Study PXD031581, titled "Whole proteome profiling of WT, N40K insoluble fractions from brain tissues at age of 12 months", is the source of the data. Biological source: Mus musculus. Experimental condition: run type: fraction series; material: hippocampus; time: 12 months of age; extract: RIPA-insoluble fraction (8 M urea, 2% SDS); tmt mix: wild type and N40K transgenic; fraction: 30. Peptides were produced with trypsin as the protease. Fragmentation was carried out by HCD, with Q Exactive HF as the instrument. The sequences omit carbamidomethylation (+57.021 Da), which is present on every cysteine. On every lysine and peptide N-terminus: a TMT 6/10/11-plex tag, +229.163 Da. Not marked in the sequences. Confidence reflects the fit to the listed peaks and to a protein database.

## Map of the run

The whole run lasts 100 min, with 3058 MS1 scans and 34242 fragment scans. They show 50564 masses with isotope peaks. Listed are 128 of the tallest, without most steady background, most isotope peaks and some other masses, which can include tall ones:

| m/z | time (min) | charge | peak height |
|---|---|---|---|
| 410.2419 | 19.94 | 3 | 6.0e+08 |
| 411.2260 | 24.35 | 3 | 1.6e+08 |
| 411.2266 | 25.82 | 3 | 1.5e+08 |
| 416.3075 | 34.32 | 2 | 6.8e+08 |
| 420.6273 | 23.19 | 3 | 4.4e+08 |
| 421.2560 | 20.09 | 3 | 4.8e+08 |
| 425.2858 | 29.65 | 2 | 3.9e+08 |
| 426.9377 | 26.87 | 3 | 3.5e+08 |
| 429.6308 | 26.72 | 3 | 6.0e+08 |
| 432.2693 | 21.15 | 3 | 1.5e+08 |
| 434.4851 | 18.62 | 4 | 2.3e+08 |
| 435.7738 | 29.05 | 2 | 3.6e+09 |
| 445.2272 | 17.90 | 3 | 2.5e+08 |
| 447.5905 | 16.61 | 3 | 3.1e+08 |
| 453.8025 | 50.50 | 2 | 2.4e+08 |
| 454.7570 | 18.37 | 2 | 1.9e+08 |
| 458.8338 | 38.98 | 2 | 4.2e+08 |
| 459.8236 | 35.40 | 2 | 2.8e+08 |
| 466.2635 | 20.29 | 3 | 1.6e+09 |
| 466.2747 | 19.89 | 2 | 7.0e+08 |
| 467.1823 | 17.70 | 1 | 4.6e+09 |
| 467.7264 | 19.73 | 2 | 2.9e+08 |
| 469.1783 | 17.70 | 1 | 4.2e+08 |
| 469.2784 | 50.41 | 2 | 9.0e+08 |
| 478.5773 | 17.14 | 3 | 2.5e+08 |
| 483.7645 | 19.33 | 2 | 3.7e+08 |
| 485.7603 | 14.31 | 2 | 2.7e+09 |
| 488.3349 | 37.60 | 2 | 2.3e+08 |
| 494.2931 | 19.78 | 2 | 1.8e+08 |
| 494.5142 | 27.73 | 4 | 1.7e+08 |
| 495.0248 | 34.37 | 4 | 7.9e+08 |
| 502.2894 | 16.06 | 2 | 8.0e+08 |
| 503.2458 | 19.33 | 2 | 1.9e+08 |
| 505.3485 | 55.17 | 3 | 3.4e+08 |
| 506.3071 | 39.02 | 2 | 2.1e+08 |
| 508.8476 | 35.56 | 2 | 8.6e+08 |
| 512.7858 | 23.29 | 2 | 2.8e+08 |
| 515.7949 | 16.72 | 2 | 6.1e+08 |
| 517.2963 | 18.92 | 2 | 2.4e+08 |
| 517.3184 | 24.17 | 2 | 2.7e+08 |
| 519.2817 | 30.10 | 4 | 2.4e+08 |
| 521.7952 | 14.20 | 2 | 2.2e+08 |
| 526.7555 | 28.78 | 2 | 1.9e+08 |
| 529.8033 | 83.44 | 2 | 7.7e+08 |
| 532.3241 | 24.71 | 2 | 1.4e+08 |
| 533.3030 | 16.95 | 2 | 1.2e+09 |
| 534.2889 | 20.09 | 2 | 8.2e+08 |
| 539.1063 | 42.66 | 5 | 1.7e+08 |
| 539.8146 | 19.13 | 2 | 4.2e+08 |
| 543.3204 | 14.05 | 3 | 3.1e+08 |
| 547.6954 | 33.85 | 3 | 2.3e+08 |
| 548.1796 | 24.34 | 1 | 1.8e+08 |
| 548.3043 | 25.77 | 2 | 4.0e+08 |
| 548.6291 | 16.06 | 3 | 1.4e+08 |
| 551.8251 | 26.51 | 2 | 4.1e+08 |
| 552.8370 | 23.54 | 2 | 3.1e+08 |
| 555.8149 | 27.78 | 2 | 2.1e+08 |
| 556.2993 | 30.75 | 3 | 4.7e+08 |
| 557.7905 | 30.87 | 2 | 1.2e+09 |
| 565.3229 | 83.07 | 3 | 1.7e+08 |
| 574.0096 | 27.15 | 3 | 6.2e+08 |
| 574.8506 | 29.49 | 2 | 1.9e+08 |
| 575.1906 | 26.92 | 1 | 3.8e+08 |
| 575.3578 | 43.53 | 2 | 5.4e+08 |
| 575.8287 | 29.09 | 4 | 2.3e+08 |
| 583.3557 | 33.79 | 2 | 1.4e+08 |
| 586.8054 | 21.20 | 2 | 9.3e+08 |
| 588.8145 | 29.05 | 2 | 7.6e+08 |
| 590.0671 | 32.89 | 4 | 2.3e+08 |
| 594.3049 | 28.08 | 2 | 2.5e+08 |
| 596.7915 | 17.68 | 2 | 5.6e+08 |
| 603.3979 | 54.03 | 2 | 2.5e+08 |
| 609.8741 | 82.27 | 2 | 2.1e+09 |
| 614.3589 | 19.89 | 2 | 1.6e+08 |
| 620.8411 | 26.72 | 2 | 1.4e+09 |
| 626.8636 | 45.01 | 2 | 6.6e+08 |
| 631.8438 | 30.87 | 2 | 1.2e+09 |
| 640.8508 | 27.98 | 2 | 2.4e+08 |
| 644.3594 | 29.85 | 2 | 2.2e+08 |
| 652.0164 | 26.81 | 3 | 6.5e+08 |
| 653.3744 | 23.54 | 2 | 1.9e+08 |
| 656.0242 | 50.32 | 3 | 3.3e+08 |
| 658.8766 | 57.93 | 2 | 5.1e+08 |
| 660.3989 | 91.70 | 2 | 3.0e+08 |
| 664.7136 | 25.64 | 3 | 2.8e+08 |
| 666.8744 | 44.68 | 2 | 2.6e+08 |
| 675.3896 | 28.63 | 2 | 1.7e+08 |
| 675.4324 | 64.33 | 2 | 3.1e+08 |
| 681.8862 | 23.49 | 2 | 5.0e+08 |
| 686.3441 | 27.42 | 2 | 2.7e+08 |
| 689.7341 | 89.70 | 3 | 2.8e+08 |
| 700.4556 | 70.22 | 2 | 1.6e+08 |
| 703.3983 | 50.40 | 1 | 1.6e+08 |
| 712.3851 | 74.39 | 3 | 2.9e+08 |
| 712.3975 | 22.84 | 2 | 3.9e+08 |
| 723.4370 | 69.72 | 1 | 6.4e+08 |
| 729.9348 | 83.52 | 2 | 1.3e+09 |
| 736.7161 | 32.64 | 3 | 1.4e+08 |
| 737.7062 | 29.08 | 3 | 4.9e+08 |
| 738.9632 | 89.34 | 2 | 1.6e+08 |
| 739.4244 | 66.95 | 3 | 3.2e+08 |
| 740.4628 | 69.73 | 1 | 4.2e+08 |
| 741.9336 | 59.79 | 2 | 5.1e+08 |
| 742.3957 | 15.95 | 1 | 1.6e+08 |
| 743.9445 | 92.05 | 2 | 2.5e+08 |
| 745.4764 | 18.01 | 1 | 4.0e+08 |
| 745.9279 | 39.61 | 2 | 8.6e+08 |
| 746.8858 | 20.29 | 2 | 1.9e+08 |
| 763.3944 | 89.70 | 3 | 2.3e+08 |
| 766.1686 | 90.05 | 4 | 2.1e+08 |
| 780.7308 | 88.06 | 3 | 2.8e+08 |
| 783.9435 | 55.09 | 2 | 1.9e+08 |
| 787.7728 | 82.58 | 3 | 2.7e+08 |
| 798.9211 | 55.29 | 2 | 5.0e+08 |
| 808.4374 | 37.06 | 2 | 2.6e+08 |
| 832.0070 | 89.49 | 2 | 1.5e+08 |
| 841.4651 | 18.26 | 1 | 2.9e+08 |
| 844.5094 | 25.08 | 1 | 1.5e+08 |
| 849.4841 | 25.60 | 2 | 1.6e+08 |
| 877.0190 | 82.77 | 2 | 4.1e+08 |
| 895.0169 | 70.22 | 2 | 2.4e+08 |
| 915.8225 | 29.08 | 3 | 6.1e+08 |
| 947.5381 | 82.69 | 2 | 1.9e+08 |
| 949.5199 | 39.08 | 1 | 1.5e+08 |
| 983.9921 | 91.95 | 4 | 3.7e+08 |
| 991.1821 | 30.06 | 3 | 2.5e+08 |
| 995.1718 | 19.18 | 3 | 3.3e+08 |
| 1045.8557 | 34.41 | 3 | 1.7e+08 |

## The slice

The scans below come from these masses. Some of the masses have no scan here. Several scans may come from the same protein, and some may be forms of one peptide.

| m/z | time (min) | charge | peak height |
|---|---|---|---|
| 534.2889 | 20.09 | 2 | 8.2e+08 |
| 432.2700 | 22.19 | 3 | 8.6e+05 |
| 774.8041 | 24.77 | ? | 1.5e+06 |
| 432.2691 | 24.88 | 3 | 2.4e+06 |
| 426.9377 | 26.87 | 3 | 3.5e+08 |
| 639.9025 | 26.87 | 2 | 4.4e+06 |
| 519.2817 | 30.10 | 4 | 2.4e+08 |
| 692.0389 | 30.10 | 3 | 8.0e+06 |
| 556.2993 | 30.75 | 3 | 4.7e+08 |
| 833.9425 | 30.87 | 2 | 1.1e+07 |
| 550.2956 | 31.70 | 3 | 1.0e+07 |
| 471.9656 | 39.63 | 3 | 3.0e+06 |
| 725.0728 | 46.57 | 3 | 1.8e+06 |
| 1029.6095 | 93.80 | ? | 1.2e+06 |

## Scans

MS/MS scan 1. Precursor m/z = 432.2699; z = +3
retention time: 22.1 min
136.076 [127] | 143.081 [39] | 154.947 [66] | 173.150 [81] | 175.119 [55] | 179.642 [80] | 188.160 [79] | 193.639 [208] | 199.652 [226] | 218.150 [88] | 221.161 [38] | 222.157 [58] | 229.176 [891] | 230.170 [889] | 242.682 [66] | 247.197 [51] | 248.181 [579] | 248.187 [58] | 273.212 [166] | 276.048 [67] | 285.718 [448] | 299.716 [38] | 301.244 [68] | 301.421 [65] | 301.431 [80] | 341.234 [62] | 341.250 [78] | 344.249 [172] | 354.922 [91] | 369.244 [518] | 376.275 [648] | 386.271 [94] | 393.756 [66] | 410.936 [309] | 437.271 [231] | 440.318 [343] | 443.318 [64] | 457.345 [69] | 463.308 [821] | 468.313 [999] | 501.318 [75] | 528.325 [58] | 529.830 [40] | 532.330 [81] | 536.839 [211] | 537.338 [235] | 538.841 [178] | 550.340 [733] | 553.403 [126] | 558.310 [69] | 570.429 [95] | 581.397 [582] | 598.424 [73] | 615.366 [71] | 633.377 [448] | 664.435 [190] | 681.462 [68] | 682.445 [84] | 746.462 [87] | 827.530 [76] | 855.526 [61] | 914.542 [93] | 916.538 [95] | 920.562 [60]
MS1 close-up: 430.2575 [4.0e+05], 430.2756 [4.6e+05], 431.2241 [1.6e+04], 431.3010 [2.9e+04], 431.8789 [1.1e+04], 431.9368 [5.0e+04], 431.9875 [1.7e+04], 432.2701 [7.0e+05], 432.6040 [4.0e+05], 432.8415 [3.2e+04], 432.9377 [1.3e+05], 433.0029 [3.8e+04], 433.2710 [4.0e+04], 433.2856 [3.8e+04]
Fragment ions:
ion	m/z
b1++	193.639
cleaved tag	230.170
b3++	299.716
y1+	376.275
b1+	386.271
precursor-CH4SO+++	410.936
a2+	457.345
y2+	463.308
b2-NH3+	468.313
y3-H2O+	532.330
y3+	550.340
a3+	570.429
b3-NH3+	581.397
b3+	598.424
y4-CH4SO+	633.377
b4-CH4SO+	681.462
y5-CH4SO+	746.462
b6-CH4SO+	855.526
Sequences that fit: {"RVLM(ox)SSK": 0.98}
From: Glutamate receptor ionotropic, NMDA 1 (Grin1, P35438)

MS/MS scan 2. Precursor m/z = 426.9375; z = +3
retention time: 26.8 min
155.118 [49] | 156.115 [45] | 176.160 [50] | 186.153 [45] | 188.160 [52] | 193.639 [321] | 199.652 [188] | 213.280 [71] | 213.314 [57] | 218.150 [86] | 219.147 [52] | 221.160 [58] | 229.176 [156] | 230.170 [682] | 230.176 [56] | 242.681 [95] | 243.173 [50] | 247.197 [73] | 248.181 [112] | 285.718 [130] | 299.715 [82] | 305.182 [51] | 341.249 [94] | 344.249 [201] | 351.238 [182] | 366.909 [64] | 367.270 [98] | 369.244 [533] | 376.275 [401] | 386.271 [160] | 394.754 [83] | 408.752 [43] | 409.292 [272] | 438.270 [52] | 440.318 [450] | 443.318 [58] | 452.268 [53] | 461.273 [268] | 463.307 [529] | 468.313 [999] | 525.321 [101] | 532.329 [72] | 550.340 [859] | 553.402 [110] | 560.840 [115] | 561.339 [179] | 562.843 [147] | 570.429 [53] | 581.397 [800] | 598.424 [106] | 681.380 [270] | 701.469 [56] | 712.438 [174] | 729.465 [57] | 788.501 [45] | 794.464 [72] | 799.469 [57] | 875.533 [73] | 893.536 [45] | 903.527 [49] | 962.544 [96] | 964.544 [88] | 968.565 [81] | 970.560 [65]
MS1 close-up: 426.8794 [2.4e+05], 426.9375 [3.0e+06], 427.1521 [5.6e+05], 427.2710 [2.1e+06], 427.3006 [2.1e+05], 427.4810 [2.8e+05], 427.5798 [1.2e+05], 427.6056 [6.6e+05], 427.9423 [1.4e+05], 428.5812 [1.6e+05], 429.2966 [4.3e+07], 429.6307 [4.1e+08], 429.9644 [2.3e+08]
Against scan 1, the neutral mass is about 16.00 Da lighter. Shared peaks include that scan's b1+, b1++, b3+, b3++, y1+, y2+ and y3+.
Fragment ions:
ion	m/z
b1++	193.639
cleaved tag	230.170
b2++	243.173
b3++	299.715
y1+	376.275
b1+	386.271
b5++	408.752
b6++	452.268
y2+	463.307
b2-NH3+	468.313
y3-H2O+	532.329
y3+	550.340
a3+	570.429
b3-NH3+	581.397
b3+	598.424
y4+	681.380
a4+	701.469
b4-NH3+	712.438
b4+	729.465
y5+	794.464
b5-NH3+	799.469
a6+	875.533
y6+	893.536
b6+	903.527
Sequences that fit: {"RVLMSSK": 0.99}
From: Glutamate receptor ionotropic, NMDA 1 (Grin1, P35438)

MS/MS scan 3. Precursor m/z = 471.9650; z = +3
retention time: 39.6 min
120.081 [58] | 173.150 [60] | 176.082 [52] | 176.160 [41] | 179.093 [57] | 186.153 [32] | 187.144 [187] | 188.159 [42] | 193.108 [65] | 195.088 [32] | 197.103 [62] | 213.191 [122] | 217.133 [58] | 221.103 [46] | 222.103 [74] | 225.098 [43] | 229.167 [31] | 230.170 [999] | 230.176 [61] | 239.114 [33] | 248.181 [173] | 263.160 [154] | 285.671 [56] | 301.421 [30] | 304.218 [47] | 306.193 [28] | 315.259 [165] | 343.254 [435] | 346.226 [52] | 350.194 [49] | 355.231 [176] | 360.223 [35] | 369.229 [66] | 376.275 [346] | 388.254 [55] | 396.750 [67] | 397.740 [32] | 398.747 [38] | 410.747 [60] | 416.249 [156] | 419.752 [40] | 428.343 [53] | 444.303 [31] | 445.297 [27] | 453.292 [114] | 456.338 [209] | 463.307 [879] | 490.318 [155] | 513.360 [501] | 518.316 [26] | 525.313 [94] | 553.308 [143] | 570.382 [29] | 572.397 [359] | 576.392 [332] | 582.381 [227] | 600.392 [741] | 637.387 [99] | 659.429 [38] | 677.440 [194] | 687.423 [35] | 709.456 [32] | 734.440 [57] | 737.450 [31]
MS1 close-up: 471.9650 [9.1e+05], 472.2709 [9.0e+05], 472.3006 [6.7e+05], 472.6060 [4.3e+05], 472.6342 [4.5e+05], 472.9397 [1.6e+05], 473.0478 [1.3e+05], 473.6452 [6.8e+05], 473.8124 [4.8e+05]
Fragment ions:
ion	m/z
SH-CO internal	197.103
HT-H2O internal	221.103
SH internal	225.098
cleaved tag	230.170
HT internal	239.114
a1+	315.259
b1+	343.254
b5-H2O++	360.223
b5++	369.229
y1+	376.275
y5-H2O++	398.747
b6-H2O++	410.747
b6++	419.752
a2+	428.343
y2-H2O+	445.297
b2+	456.338
y2+	463.307
b3+	513.360
a4+	572.397
y3+	576.392
b4-H2O+	582.381
b4+	600.392
y4-H2O+	659.429
y4+	677.440
a5+	709.456
b5+	737.450
Sequences that fit: {"LIGSHTISK": 0.99}
From: E3 ubiquitin-protein ligase UBR4 (Ubr4, A2AN08)

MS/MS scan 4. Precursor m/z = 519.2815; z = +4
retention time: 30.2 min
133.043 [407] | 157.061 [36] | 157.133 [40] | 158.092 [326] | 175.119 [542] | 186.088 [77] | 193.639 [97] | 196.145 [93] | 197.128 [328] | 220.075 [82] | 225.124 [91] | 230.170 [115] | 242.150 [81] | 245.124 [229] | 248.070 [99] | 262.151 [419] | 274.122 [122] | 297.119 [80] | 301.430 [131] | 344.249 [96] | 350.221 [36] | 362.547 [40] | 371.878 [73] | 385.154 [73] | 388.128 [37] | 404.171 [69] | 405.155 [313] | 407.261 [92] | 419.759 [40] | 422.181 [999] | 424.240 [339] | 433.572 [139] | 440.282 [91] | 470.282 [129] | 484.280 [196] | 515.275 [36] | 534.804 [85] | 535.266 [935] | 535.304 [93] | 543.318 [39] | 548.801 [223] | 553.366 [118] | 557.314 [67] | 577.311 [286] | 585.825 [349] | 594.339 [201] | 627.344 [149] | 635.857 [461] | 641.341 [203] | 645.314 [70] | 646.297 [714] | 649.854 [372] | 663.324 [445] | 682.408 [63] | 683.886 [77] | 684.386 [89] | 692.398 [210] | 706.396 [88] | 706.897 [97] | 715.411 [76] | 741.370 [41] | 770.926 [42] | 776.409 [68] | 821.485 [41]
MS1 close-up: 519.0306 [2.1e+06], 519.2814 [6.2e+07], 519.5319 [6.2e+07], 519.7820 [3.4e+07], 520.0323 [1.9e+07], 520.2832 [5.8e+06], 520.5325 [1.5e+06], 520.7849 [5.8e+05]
Fragment ions:
ion	m/z
imm C(cam)	133.043
y1-NH3+	158.092
y1+	175.119
GQ internal	186.088
b1++	193.639
CS-CO internal	220.075
cleaved tag	230.170
QL internal	242.150
y2-NH3+	245.124
CS internal	248.070
y2+	262.151
LC internal	274.122
b4++	350.221
b7+++	371.878
y3-H2O+	404.171
y3-NH3+	405.155
b5-NH3++	419.759
y3+	422.181
b9+++	433.572
b2-NH3+	440.282
b6-NH3++	484.280
y4+	535.266
b7-NH3++	548.801
b3-NH3+	553.366
b7++	557.314
b8-NH3++	577.311
b8++	585.825
b9-NH3++	641.341
y5-H2O+	645.314
y5-NH3+	646.297
b9++	649.854
y5+	663.324
b4-NH3+	682.408
b10++	706.396
b10++ iso1	706.897
y6+	776.409
Sequences that fit: {"RAIEREEGQLQLCSR": 0.99}
From: Glutamate receptor ionotropic, NMDA 1 (Grin1, P35438)

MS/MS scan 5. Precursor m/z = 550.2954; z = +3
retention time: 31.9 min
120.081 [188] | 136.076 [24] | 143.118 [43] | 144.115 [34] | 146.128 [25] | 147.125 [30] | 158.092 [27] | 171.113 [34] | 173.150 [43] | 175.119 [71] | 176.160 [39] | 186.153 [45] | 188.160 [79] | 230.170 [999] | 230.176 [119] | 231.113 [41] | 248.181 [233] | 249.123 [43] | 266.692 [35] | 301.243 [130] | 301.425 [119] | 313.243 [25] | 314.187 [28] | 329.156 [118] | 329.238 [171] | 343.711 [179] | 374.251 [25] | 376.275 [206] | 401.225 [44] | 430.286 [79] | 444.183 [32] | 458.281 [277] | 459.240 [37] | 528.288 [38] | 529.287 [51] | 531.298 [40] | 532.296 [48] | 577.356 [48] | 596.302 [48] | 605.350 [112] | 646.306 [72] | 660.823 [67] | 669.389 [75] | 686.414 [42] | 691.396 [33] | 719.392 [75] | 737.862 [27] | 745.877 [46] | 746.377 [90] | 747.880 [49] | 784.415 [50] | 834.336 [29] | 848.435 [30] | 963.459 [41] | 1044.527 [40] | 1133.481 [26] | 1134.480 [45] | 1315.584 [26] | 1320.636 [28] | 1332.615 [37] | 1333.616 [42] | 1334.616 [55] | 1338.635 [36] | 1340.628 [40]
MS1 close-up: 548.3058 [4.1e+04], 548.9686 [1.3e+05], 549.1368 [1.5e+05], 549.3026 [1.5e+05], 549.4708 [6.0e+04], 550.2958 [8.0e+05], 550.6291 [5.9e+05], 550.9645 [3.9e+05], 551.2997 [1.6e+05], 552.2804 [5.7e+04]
Fragment ions:
ion	m/z
imm F	120.081
cleaved tag	230.170
y2++	266.692
a1+	301.243
b1+	329.238
y4++	343.711
y1+	376.275
y5++	401.225
a2+	430.286
b2+	458.281
a3+	577.356
y8++	596.302
b3+	605.350
y9++	660.823
y4-NH3+	669.389
y4+	686.414
a4+	691.396
b4+	719.392
y5-NH3+	784.415
b5+	848.435
b6+	963.459
y7+	1044.527
y9+	1320.636
Sequences that fit: {"VEFNEDGD(-h2o)RK": 0.90}
From: Glutamate receptor ionotropic, NMDA 1 (Grin1, P35438)

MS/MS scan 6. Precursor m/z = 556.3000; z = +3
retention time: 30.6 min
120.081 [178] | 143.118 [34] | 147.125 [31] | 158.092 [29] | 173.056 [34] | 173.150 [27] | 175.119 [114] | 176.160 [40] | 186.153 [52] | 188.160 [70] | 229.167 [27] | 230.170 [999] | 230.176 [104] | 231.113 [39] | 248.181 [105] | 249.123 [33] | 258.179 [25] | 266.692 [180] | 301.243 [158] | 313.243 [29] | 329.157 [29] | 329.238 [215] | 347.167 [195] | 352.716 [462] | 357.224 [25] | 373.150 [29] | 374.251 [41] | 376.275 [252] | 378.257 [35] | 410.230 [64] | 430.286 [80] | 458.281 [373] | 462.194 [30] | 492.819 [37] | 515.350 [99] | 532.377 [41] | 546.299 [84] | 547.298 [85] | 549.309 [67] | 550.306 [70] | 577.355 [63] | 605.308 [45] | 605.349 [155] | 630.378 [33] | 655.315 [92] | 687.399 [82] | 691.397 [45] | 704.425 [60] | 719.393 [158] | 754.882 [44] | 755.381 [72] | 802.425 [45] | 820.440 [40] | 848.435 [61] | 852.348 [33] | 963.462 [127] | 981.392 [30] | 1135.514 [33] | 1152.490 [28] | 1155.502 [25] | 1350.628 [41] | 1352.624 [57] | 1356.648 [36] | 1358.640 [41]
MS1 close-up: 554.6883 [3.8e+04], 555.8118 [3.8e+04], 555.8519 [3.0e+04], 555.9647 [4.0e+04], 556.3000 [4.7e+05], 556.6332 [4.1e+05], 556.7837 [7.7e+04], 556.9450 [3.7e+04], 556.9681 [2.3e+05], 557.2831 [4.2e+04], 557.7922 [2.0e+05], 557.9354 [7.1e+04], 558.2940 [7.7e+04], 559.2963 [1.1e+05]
Compared with scan 5, the neutral mass is about 18.01 Da heavier. The peaks in common include scan 5's b1+, b2+, b3+, b4+, b5+, b6+, y1+ and y2++. Moved by the same mass, divided by the ion's charge: scan 5's y4+ to 704.425, y4++ to 352.716, y5++ to 410.230, y8++ to 605.308.
Fragment ions:
ion	m/z
imm F	120.081
DG internal	173.056
cleaved tag	230.170
y2-NH3++	258.179
y2++	266.692
a1+	301.243
GDR internal	329.157
b1+	329.238
y4++	352.716
y1+	376.275
y5++	410.230
a2+	430.286
b2+	458.281
y2-NH3+	515.350
y2+	532.377
a3+	577.355
y8++	605.308
b3+	605.349
y3-NH3+	630.378
y4-NH3+	687.399
a4+	691.397
y4+	704.425
b4+	719.393
y5-NH3+	802.425
a5+	820.440
b5+	848.435
b6+	963.462
b8+	1135.514
Sequences that fit: {"VEFNEDGDRK": 0.99}
From: Glutamate receptor ionotropic, NMDA 1 (Grin1, P35438)

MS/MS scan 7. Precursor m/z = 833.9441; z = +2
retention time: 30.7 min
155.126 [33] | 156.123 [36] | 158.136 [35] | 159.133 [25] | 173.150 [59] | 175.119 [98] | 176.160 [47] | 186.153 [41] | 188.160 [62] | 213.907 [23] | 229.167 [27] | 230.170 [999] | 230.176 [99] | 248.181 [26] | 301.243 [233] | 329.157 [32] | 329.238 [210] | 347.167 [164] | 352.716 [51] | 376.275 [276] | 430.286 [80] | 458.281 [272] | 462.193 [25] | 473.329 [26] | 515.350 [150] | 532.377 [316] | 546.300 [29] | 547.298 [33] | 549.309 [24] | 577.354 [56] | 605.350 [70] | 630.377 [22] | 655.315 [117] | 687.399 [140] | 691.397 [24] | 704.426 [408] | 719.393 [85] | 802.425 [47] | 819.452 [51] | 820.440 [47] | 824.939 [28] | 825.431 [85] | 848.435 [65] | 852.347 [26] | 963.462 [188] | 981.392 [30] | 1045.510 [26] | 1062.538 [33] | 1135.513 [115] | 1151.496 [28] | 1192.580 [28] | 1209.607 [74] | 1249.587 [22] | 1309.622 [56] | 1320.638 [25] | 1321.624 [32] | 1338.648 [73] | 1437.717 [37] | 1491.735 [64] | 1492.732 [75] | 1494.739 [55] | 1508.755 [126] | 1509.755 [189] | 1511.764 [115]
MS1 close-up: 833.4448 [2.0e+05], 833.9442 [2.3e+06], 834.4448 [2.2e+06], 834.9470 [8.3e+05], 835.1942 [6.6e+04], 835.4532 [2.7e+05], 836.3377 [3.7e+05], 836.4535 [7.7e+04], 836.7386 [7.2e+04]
The same neutral mass as scan 6, at another charge and at about the same time. Recurring here: scan 6's b3+, b4+, b5+, b6+, b8+, y1+, y2+ and y4+.
Fragment ions:
ion	m/z
cleaved tag	230.170
a1+	301.243
GDR internal	329.157
b1+	329.238
y1+	376.275
a2+	430.286
b2+	458.281
y2-NH3+	515.350
y2+	532.377
a3+	577.354
b3+	605.350
y3-NH3+	630.377
y4-NH3+	687.399
a4+	691.397
y4+	704.426
b4+	719.393
y5-NH3+	802.425
y5+	819.452
a5+	820.440
precursor-H2O++	824.939
precursor-NH3++	825.431
b5+	848.435
b6+	963.462
y7-NH3+	1045.510
y7+	1062.538
b8+	1135.513
y8-NH3+	1192.580
y8+	1209.607
y9-H2O+	1320.638
y9-NH3+	1321.624
y9+	1338.648
Sequences that fit: {"VEFNEDGDRK": 0.99}
From: Glutamate receptor ionotropic, NMDA 1 (Grin1, P35438)

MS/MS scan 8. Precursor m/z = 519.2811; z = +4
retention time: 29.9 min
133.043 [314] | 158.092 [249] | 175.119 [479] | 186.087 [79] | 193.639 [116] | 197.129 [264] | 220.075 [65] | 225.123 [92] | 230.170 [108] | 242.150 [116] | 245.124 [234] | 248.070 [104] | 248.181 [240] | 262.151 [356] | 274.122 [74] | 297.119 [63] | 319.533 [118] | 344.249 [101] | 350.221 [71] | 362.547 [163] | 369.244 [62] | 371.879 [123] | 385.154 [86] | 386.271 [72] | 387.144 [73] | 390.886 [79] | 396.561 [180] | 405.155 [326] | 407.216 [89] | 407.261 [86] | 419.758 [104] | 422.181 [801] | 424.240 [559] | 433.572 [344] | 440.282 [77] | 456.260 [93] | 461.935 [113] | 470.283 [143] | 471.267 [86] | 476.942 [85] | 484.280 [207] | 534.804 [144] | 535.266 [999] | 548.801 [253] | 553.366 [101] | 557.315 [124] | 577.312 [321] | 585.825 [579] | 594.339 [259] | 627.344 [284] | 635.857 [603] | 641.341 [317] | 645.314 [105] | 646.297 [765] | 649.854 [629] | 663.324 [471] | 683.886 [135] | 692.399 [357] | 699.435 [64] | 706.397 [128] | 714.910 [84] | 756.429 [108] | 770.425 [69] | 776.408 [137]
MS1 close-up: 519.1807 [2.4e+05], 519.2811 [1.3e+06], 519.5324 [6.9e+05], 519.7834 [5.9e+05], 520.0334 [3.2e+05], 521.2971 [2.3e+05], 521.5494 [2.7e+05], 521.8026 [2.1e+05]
Same precursor as scan 4 and at about the same time. The peaks in common include that scan's b9+++, b10++, y1+, y2+, y3+, y4+, y5+ and y6+.
Fragment ions:
ion	m/z
imm C(cam)	133.043
y1-NH3+	158.092
y1+	175.119
GQ internal	186.087
b1++	193.639
CS-CO internal	220.075
cleaved tag	230.170
QL internal	242.150
y2-NH3+	245.124
CS internal	248.070
y2+	262.151
LC internal	274.122
b4++	350.221
b7+++	371.879
b1+	386.271
b8+++	390.886
y3-NH3+	405.155
b5-NH3++	419.758
y3+	422.181
b9+++	433.572
b2-NH3+	440.282
b10+++	471.267
b6-NH3++	484.280
y4+	535.266
b7-NH3++	548.801
b3-NH3+	553.366
b7++	557.315
b8-NH3++	577.312
b8++	585.825
b9-NH3++	641.341
y5-H2O+	645.314
y5-NH3+	646.297
b9++	649.854
y5+	663.324
b4+	699.435
b10++	706.397
b11++	770.425
y6+	776.408
Sequences that fit: {"RAIEREEGQLQLCSR": 0.99}
From: Glutamate receptor ionotropic, NMDA 1 (Grin1, P35438)

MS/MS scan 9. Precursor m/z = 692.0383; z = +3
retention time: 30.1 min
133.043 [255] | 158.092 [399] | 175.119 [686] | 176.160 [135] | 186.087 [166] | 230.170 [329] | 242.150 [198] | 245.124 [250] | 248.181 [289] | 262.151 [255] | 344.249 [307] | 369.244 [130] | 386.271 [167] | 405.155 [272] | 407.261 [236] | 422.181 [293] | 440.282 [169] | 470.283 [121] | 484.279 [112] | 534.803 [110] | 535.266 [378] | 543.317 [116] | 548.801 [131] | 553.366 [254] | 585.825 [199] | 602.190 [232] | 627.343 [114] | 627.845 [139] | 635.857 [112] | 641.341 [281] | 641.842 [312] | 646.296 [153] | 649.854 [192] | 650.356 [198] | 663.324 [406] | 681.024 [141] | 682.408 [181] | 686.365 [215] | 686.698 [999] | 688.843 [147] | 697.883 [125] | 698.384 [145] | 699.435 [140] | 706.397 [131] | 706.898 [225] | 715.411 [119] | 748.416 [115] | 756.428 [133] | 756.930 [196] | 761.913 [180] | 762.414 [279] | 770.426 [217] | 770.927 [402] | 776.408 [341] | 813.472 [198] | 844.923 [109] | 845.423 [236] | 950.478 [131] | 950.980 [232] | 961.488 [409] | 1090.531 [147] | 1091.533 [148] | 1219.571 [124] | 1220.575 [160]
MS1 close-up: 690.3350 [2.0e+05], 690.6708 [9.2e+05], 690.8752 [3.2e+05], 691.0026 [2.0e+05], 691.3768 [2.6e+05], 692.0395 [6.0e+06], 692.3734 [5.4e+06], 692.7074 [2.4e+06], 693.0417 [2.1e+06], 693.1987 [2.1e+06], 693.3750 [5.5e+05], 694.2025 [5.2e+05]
Same neutral mass as scan 8, in a different charge state and at about the same time. The peaks in common include scan 8's b10++, b11++, y1+, y2+, y3+, y4+, y5+ and y6+.
Fragment ions:
ion	m/z
imm C(cam)	133.043
y1-NH3+	158.092
y1+	175.119
GQ internal	186.087
cleaved tag	230.170
QL internal	242.150
y2-NH3+	245.124
y2+	262.151
b1+	386.271
y3-NH3+	405.155
y3+	422.181
b2-NH3+	440.282
b6-NH3++	484.279
y4+	535.266
b7-NH3++	548.801
b3-NH3+	553.366
b8++	585.825
b9-NH3++	641.341
b9-NH3++ iso1	641.842
y5-NH3+	646.296
b9++	649.854
b9++ iso1	650.356
y5+	663.324
b4-NH3+	682.408
precursor-NH3+++	686.365
b10-NH3++	697.883
b10-NH3++ iso1	698.384
b4+	699.435
b10++	706.397
b10++ iso1	706.898
b11-NH3++	761.913
b11-NH3++ iso1	762.414
b11++	770.426
b11++ iso1	770.927
y6+	776.408
y14++	844.923
y8+	961.488
y9+	1090.531
y9+ iso1	1091.533
y10+	1219.571
y10+ iso1	1220.575
Sequences that fit: {"RAIEREEGQLQLCSR": 0.99}
From: Glutamate receptor ionotropic, NMDA 1 (Grin1, P35438)

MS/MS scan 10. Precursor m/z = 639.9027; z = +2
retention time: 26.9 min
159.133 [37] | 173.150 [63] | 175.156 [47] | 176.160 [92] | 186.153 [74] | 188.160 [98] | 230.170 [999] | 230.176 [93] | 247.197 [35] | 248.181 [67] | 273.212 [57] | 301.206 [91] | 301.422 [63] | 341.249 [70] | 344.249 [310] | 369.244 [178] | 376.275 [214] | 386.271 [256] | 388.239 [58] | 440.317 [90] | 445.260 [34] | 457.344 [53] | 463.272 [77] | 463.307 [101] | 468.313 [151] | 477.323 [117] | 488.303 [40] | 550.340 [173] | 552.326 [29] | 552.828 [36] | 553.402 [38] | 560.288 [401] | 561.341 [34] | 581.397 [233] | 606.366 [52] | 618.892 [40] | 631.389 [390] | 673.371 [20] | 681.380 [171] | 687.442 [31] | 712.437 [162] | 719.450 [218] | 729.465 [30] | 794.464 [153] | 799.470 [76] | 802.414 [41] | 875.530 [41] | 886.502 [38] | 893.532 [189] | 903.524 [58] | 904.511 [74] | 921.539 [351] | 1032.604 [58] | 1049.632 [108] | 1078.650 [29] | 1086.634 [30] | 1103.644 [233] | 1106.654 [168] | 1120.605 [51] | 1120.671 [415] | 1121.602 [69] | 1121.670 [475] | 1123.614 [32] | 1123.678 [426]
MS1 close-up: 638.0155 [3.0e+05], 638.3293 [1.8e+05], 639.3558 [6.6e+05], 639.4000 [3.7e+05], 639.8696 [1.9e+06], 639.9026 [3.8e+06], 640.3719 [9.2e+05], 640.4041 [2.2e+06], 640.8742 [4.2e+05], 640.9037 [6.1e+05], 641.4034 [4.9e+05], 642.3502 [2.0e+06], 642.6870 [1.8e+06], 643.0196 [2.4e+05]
The same neutral mass as scan 2, in a different charge state and at about the same time. Shared peaks include that scan's b4+, b6+, y1+, y2+, y3+, y4+, y5+ and y6+.
Fragment ions:
ion	m/z
cleaved tag	230.170
y1+	376.275
b1+	386.271
a2+	457.344
y2+	463.307
b2-NH3+	468.313
y3+	550.340
b3-NH3+	581.397
precursor-NH3++	631.389
y4+	681.380
b4-NH3+	712.437
b4+	729.465
y5+	794.464
b5-NH3+	799.470
a6+	875.530
b6-NH3+	886.502
y6+	893.532
b6+	903.524
Sequences that fit: {"RVLMSSK": 0.99}
From: Glutamate receptor ionotropic, NMDA 1 (Grin1, P35438)

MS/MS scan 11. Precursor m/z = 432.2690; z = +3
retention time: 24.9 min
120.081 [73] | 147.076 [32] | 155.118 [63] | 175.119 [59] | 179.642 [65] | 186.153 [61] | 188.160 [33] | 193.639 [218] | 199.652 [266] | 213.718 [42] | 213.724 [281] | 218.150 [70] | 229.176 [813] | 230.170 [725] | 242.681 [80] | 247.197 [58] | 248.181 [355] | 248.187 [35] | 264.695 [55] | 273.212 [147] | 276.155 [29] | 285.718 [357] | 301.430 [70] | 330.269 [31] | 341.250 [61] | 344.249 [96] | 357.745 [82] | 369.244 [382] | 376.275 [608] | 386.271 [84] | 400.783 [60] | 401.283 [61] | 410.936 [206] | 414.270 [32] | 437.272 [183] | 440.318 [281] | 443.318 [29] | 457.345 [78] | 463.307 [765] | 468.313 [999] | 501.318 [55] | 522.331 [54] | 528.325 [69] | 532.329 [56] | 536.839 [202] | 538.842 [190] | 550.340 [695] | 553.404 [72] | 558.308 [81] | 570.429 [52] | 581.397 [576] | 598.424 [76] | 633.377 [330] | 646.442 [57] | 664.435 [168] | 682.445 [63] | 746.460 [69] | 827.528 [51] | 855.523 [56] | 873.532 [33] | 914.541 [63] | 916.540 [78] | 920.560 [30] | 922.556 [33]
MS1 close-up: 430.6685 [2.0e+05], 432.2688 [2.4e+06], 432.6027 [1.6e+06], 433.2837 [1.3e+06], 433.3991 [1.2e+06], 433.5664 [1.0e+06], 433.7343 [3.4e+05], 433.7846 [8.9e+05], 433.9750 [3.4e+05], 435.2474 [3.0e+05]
Same precursor as scan 1, but 3 min later. The peaks in common include scan 1's b1+, b1++, b3+, y1+, y2+ and y3+.
Fragment ions:
ion	m/z
b1++	193.639
cleaved tag	230.170
y1+	376.275
b1+	386.271
precursor-CH4SO+++	410.936
a2+	457.345
y2+	463.307
b2-NH3+	468.313
y3-H2O+	532.329
y3+	550.340
a3+	570.429
b3-NH3+	581.397
b3+	598.424
y4-CH4SO+	633.377
y5-CH4SO+	746.460
b6-CH4SO+	855.523
Sequences that fit: {"RVLM(ox)SSK": 0.98}
From: Glutamate receptor ionotropic, NMDA 1 (Grin1, P35438)

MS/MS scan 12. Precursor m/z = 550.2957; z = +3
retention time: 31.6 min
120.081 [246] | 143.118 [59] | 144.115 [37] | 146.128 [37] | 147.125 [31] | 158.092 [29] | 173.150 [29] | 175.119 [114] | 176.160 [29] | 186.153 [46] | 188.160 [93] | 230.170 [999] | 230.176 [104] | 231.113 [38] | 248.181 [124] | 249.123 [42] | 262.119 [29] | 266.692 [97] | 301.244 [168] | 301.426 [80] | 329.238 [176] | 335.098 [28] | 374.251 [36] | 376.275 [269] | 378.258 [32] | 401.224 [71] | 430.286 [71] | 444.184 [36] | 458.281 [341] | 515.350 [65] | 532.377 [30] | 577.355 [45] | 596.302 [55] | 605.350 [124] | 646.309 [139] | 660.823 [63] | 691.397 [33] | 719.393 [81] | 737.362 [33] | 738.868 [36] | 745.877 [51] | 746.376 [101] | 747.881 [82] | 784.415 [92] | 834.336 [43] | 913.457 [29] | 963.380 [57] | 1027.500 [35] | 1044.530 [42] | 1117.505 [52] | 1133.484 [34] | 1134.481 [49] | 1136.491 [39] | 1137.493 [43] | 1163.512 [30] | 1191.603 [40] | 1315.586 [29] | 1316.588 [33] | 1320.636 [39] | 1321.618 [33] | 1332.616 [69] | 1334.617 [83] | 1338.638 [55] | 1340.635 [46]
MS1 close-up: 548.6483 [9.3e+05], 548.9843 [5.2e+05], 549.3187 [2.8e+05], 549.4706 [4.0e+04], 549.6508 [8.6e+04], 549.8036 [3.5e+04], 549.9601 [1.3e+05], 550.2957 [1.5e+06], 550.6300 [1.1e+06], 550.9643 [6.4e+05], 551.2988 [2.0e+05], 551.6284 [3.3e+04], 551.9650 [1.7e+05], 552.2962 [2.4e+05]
Fragment ions:
ion	m/z
imm F	120.081
cleaved tag	230.170
FN internal	262.119
y2++	266.692
a1+	301.244
b1+	329.238
y1+	376.275
y5++	401.224
a2+	430.286
b2+	458.281
y2-NH3+	515.350
y2+	532.377
a3+	577.355
y8++	596.302
b3+	605.350
y9++	660.823
a4+	691.397
b4+	719.393
y5-NH3+	784.415
y6-NH3+	913.457
y7-NH3+	1027.500
y7+	1044.530
b8+	1117.505
y8+	1191.603
y9+	1320.636
Sequences that fit: {"VEFNEDGD(-h2o)RK": 0.45, "VEFNED(-h2o)GDRK": 0.45}
From: Glutamate receptor ionotropic, NMDA 1 (Grin1, P35438)

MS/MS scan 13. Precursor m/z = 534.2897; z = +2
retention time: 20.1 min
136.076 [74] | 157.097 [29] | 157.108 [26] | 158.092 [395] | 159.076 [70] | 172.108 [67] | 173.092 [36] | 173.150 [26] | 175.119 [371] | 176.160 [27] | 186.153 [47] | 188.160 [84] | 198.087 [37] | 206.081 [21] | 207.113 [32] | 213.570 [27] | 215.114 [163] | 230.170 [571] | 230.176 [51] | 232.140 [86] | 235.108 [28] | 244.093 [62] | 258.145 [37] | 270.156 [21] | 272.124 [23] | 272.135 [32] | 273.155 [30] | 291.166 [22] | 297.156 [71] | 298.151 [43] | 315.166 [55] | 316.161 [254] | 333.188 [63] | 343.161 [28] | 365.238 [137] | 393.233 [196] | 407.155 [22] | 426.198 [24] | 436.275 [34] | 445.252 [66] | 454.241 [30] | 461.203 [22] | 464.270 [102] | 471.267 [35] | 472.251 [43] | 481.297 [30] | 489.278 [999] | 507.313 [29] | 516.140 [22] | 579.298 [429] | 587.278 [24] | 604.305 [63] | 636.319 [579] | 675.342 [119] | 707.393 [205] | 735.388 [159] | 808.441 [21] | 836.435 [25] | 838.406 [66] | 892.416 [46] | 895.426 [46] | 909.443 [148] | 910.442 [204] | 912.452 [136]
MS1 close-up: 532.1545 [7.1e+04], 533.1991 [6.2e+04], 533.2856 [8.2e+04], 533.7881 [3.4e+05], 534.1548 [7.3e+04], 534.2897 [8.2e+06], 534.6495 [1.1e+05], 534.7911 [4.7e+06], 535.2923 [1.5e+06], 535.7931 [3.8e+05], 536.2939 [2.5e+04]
Fragment ions:
ion	m/z
imm Y	136.076
GV internal	157.097
y1-H2O+	157.108
y1-NH3+	158.092
TG internal	159.076
y1+	175.119
y2-NH3+	215.114
cleaved tag	230.170
y2+	232.140
ADG internal	244.093
GVT internal	258.145
DGV internal	272.124
GVTG internal	315.166
y3-NH3+	316.161
y3+	333.188
ADGV internal	343.161
a1+	365.238
b1+	393.233
a2+	436.275
b2+	464.270
y5-H2O+	471.267
y5-NH3+	472.251
y5+	489.278
b3+	579.298
y6-NH3+	587.278
y6+	604.305
b4+	636.319
y7+	675.342
a5+	707.393
b5+	735.388
a6+	808.441
b6+	836.435
Sequences that fit: {"YADGVTGR": 0.99}
From: Glutamate receptor ionotropic, NMDA 1 (Grin1, P35438)

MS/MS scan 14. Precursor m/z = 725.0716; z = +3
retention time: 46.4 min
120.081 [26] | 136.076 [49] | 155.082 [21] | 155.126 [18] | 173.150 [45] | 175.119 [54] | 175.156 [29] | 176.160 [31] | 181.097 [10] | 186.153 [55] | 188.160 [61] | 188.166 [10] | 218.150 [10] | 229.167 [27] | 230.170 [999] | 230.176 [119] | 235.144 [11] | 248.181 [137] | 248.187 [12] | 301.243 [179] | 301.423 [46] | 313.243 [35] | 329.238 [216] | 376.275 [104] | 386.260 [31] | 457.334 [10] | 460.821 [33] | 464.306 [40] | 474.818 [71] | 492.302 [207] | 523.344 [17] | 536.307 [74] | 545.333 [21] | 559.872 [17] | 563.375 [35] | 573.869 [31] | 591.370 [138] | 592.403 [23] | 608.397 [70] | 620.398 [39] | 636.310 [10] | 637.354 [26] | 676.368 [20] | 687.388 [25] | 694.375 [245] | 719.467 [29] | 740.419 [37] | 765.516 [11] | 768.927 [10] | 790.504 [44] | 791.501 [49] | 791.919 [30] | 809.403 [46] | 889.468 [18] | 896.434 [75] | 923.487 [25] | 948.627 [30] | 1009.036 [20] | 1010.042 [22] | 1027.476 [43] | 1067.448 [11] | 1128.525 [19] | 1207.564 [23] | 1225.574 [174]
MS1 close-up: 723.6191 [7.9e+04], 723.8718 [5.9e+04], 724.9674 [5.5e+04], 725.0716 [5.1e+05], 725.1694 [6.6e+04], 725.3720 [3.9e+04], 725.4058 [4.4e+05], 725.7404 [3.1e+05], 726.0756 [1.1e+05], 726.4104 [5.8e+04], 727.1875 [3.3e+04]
Fragment ions:
ion	m/z
imm Y	136.076
cleaved tag	230.170
a1+	301.243
b1+	329.238
y1+	376.275
VK internal	457.334
a2+	464.306
b4++	474.818
b2+	492.302
b5++	523.344
y2+	536.307
a3+	563.375
b6++	573.869
b3+	591.370
YVK internal	620.398
y3+	637.354
y4-H2O+	676.368
y4+	694.375
b9++	740.419
b10++	768.927
y10++	791.919
y5+	809.403
y6+	896.434
b4+	948.627
y7+	1027.476
y8+	1128.525
y9-H2O+	1207.564
y9+	1225.574
Sequences that fit: {"VYVKPTMSDGTCK": 0.99}
From: Glutamate receptor ionotropic, NMDA 1 (Grin1, P35438)

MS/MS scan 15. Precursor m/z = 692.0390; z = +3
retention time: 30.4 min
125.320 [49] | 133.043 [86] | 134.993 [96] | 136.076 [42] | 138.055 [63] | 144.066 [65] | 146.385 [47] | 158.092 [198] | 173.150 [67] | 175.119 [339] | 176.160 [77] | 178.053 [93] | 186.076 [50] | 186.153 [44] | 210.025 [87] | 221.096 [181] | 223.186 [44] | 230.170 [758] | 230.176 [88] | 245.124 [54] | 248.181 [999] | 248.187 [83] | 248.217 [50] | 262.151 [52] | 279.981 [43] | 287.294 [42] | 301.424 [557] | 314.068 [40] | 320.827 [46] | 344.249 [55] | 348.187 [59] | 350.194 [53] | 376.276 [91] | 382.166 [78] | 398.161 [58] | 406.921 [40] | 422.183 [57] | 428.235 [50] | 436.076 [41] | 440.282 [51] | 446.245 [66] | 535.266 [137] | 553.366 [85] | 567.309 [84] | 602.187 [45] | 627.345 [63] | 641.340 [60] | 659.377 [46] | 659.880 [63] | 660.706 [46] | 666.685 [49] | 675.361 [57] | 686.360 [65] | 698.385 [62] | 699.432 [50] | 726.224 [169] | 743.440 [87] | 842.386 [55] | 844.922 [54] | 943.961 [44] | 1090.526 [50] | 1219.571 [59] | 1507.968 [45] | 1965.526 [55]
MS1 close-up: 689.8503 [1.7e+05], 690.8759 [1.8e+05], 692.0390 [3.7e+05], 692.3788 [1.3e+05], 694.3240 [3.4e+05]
Same neutral mass as scan 8, at another charge and at about the same time. Shared peaks include scan 8's b4+, y1+, y2+, y3+ and y4+.
Fragment ions:
ion	m/z
imm C(cam)	133.043
y1-NH3+	158.092
y1+	175.119
cleaved tag	230.170
y2-NH3+	245.124
y2+	262.151
y3+	422.183
b2-NH3+	440.282
y4+	535.266
b3-NH3+	553.366
b9-NH3++	641.340
precursor-NH3+++	686.360
b4+	699.432
y14++	844.922
y9+	1090.526
y10+	1219.571
Sequences that fit: {"RAIEREEGQLQLCSR": 0.99}
From: Glutamate receptor ionotropic, NMDA 1 (Grin1, P35438)

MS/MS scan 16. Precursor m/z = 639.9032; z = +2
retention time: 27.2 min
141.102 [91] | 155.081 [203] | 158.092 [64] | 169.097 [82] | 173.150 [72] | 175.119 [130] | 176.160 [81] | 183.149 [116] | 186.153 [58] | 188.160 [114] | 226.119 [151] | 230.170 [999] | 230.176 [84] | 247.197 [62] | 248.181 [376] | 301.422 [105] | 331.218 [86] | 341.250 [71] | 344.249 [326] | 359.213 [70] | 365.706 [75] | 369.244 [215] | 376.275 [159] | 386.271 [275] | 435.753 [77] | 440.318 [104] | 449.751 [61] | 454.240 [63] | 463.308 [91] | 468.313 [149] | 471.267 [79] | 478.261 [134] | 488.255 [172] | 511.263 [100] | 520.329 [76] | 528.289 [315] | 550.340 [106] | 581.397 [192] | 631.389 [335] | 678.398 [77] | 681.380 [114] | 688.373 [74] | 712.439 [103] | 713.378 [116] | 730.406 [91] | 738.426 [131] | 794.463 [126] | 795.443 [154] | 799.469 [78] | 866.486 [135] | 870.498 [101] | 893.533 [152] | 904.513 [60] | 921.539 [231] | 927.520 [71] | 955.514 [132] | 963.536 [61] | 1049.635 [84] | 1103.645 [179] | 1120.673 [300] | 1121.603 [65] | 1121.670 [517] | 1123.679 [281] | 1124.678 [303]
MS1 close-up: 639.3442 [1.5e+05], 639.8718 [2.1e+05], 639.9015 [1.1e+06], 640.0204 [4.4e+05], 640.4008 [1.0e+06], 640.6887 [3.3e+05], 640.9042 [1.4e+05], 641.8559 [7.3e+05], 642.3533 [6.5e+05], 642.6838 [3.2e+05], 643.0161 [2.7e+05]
The same precursor as scan 10 and at about the same time. Recurring here: scan 10's b1+, y1+, y2+, y3+, y4+, y5+ and y6+.
Fragment ions:
ion	m/z
cleaved tag	230.170
y1+	376.275
b1+	386.271
y2+	463.308
b2-NH3+	468.313
y3+	550.340
b3-NH3+	581.397
precursor-NH3++	631.389
y4+	681.380
b4-NH3+	712.439
y5+	794.463
b5-NH3+	799.469
y6+	893.533
Sequences that fit: {"RVLMSSK": 0.99}
From: Glutamate receptor ionotropic, NMDA 1 (Grin1, P35438)

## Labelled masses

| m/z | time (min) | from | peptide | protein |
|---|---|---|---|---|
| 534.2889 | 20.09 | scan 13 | YADGVTGR | Grin1 |
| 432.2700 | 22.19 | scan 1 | RVLM(ox)SSK | Grin1 |
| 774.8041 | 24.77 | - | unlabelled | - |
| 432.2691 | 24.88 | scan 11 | RVLM(ox)SSK | Grin1 |
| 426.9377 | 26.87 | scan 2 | RVLMSSK | Grin1 |
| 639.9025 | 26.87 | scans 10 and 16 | RVLMSSK | Grin1 |
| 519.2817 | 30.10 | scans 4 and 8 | RAIEREEGQLQLCSR | Grin1 |
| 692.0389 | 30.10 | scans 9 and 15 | RAIEREEGQLQLCSR | Grin1 |
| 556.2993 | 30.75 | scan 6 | VEFNEDGDRK | Grin1 |
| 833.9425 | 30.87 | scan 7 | VEFNEDGDRK | Grin1 |
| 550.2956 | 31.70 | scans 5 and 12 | VEFNEDGD(-h2o)RK | Grin1 |
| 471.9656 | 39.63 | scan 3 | LIGSHTISK | Ubr4 |
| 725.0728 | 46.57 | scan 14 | VYVKPTMSDGTCK | Grin1 |
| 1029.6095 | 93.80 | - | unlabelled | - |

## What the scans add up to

- Scans 1, 2, 4, 5, 6, 7, 8, 9, 10, 11, 12, 13, 14, 15 and 16: 5 peptides of Glutamate receptor ionotropic, NMDA 1 (Grin1, P35438). These scans cover residues 323-347, 409-421 and 920-934 of its 938 residues.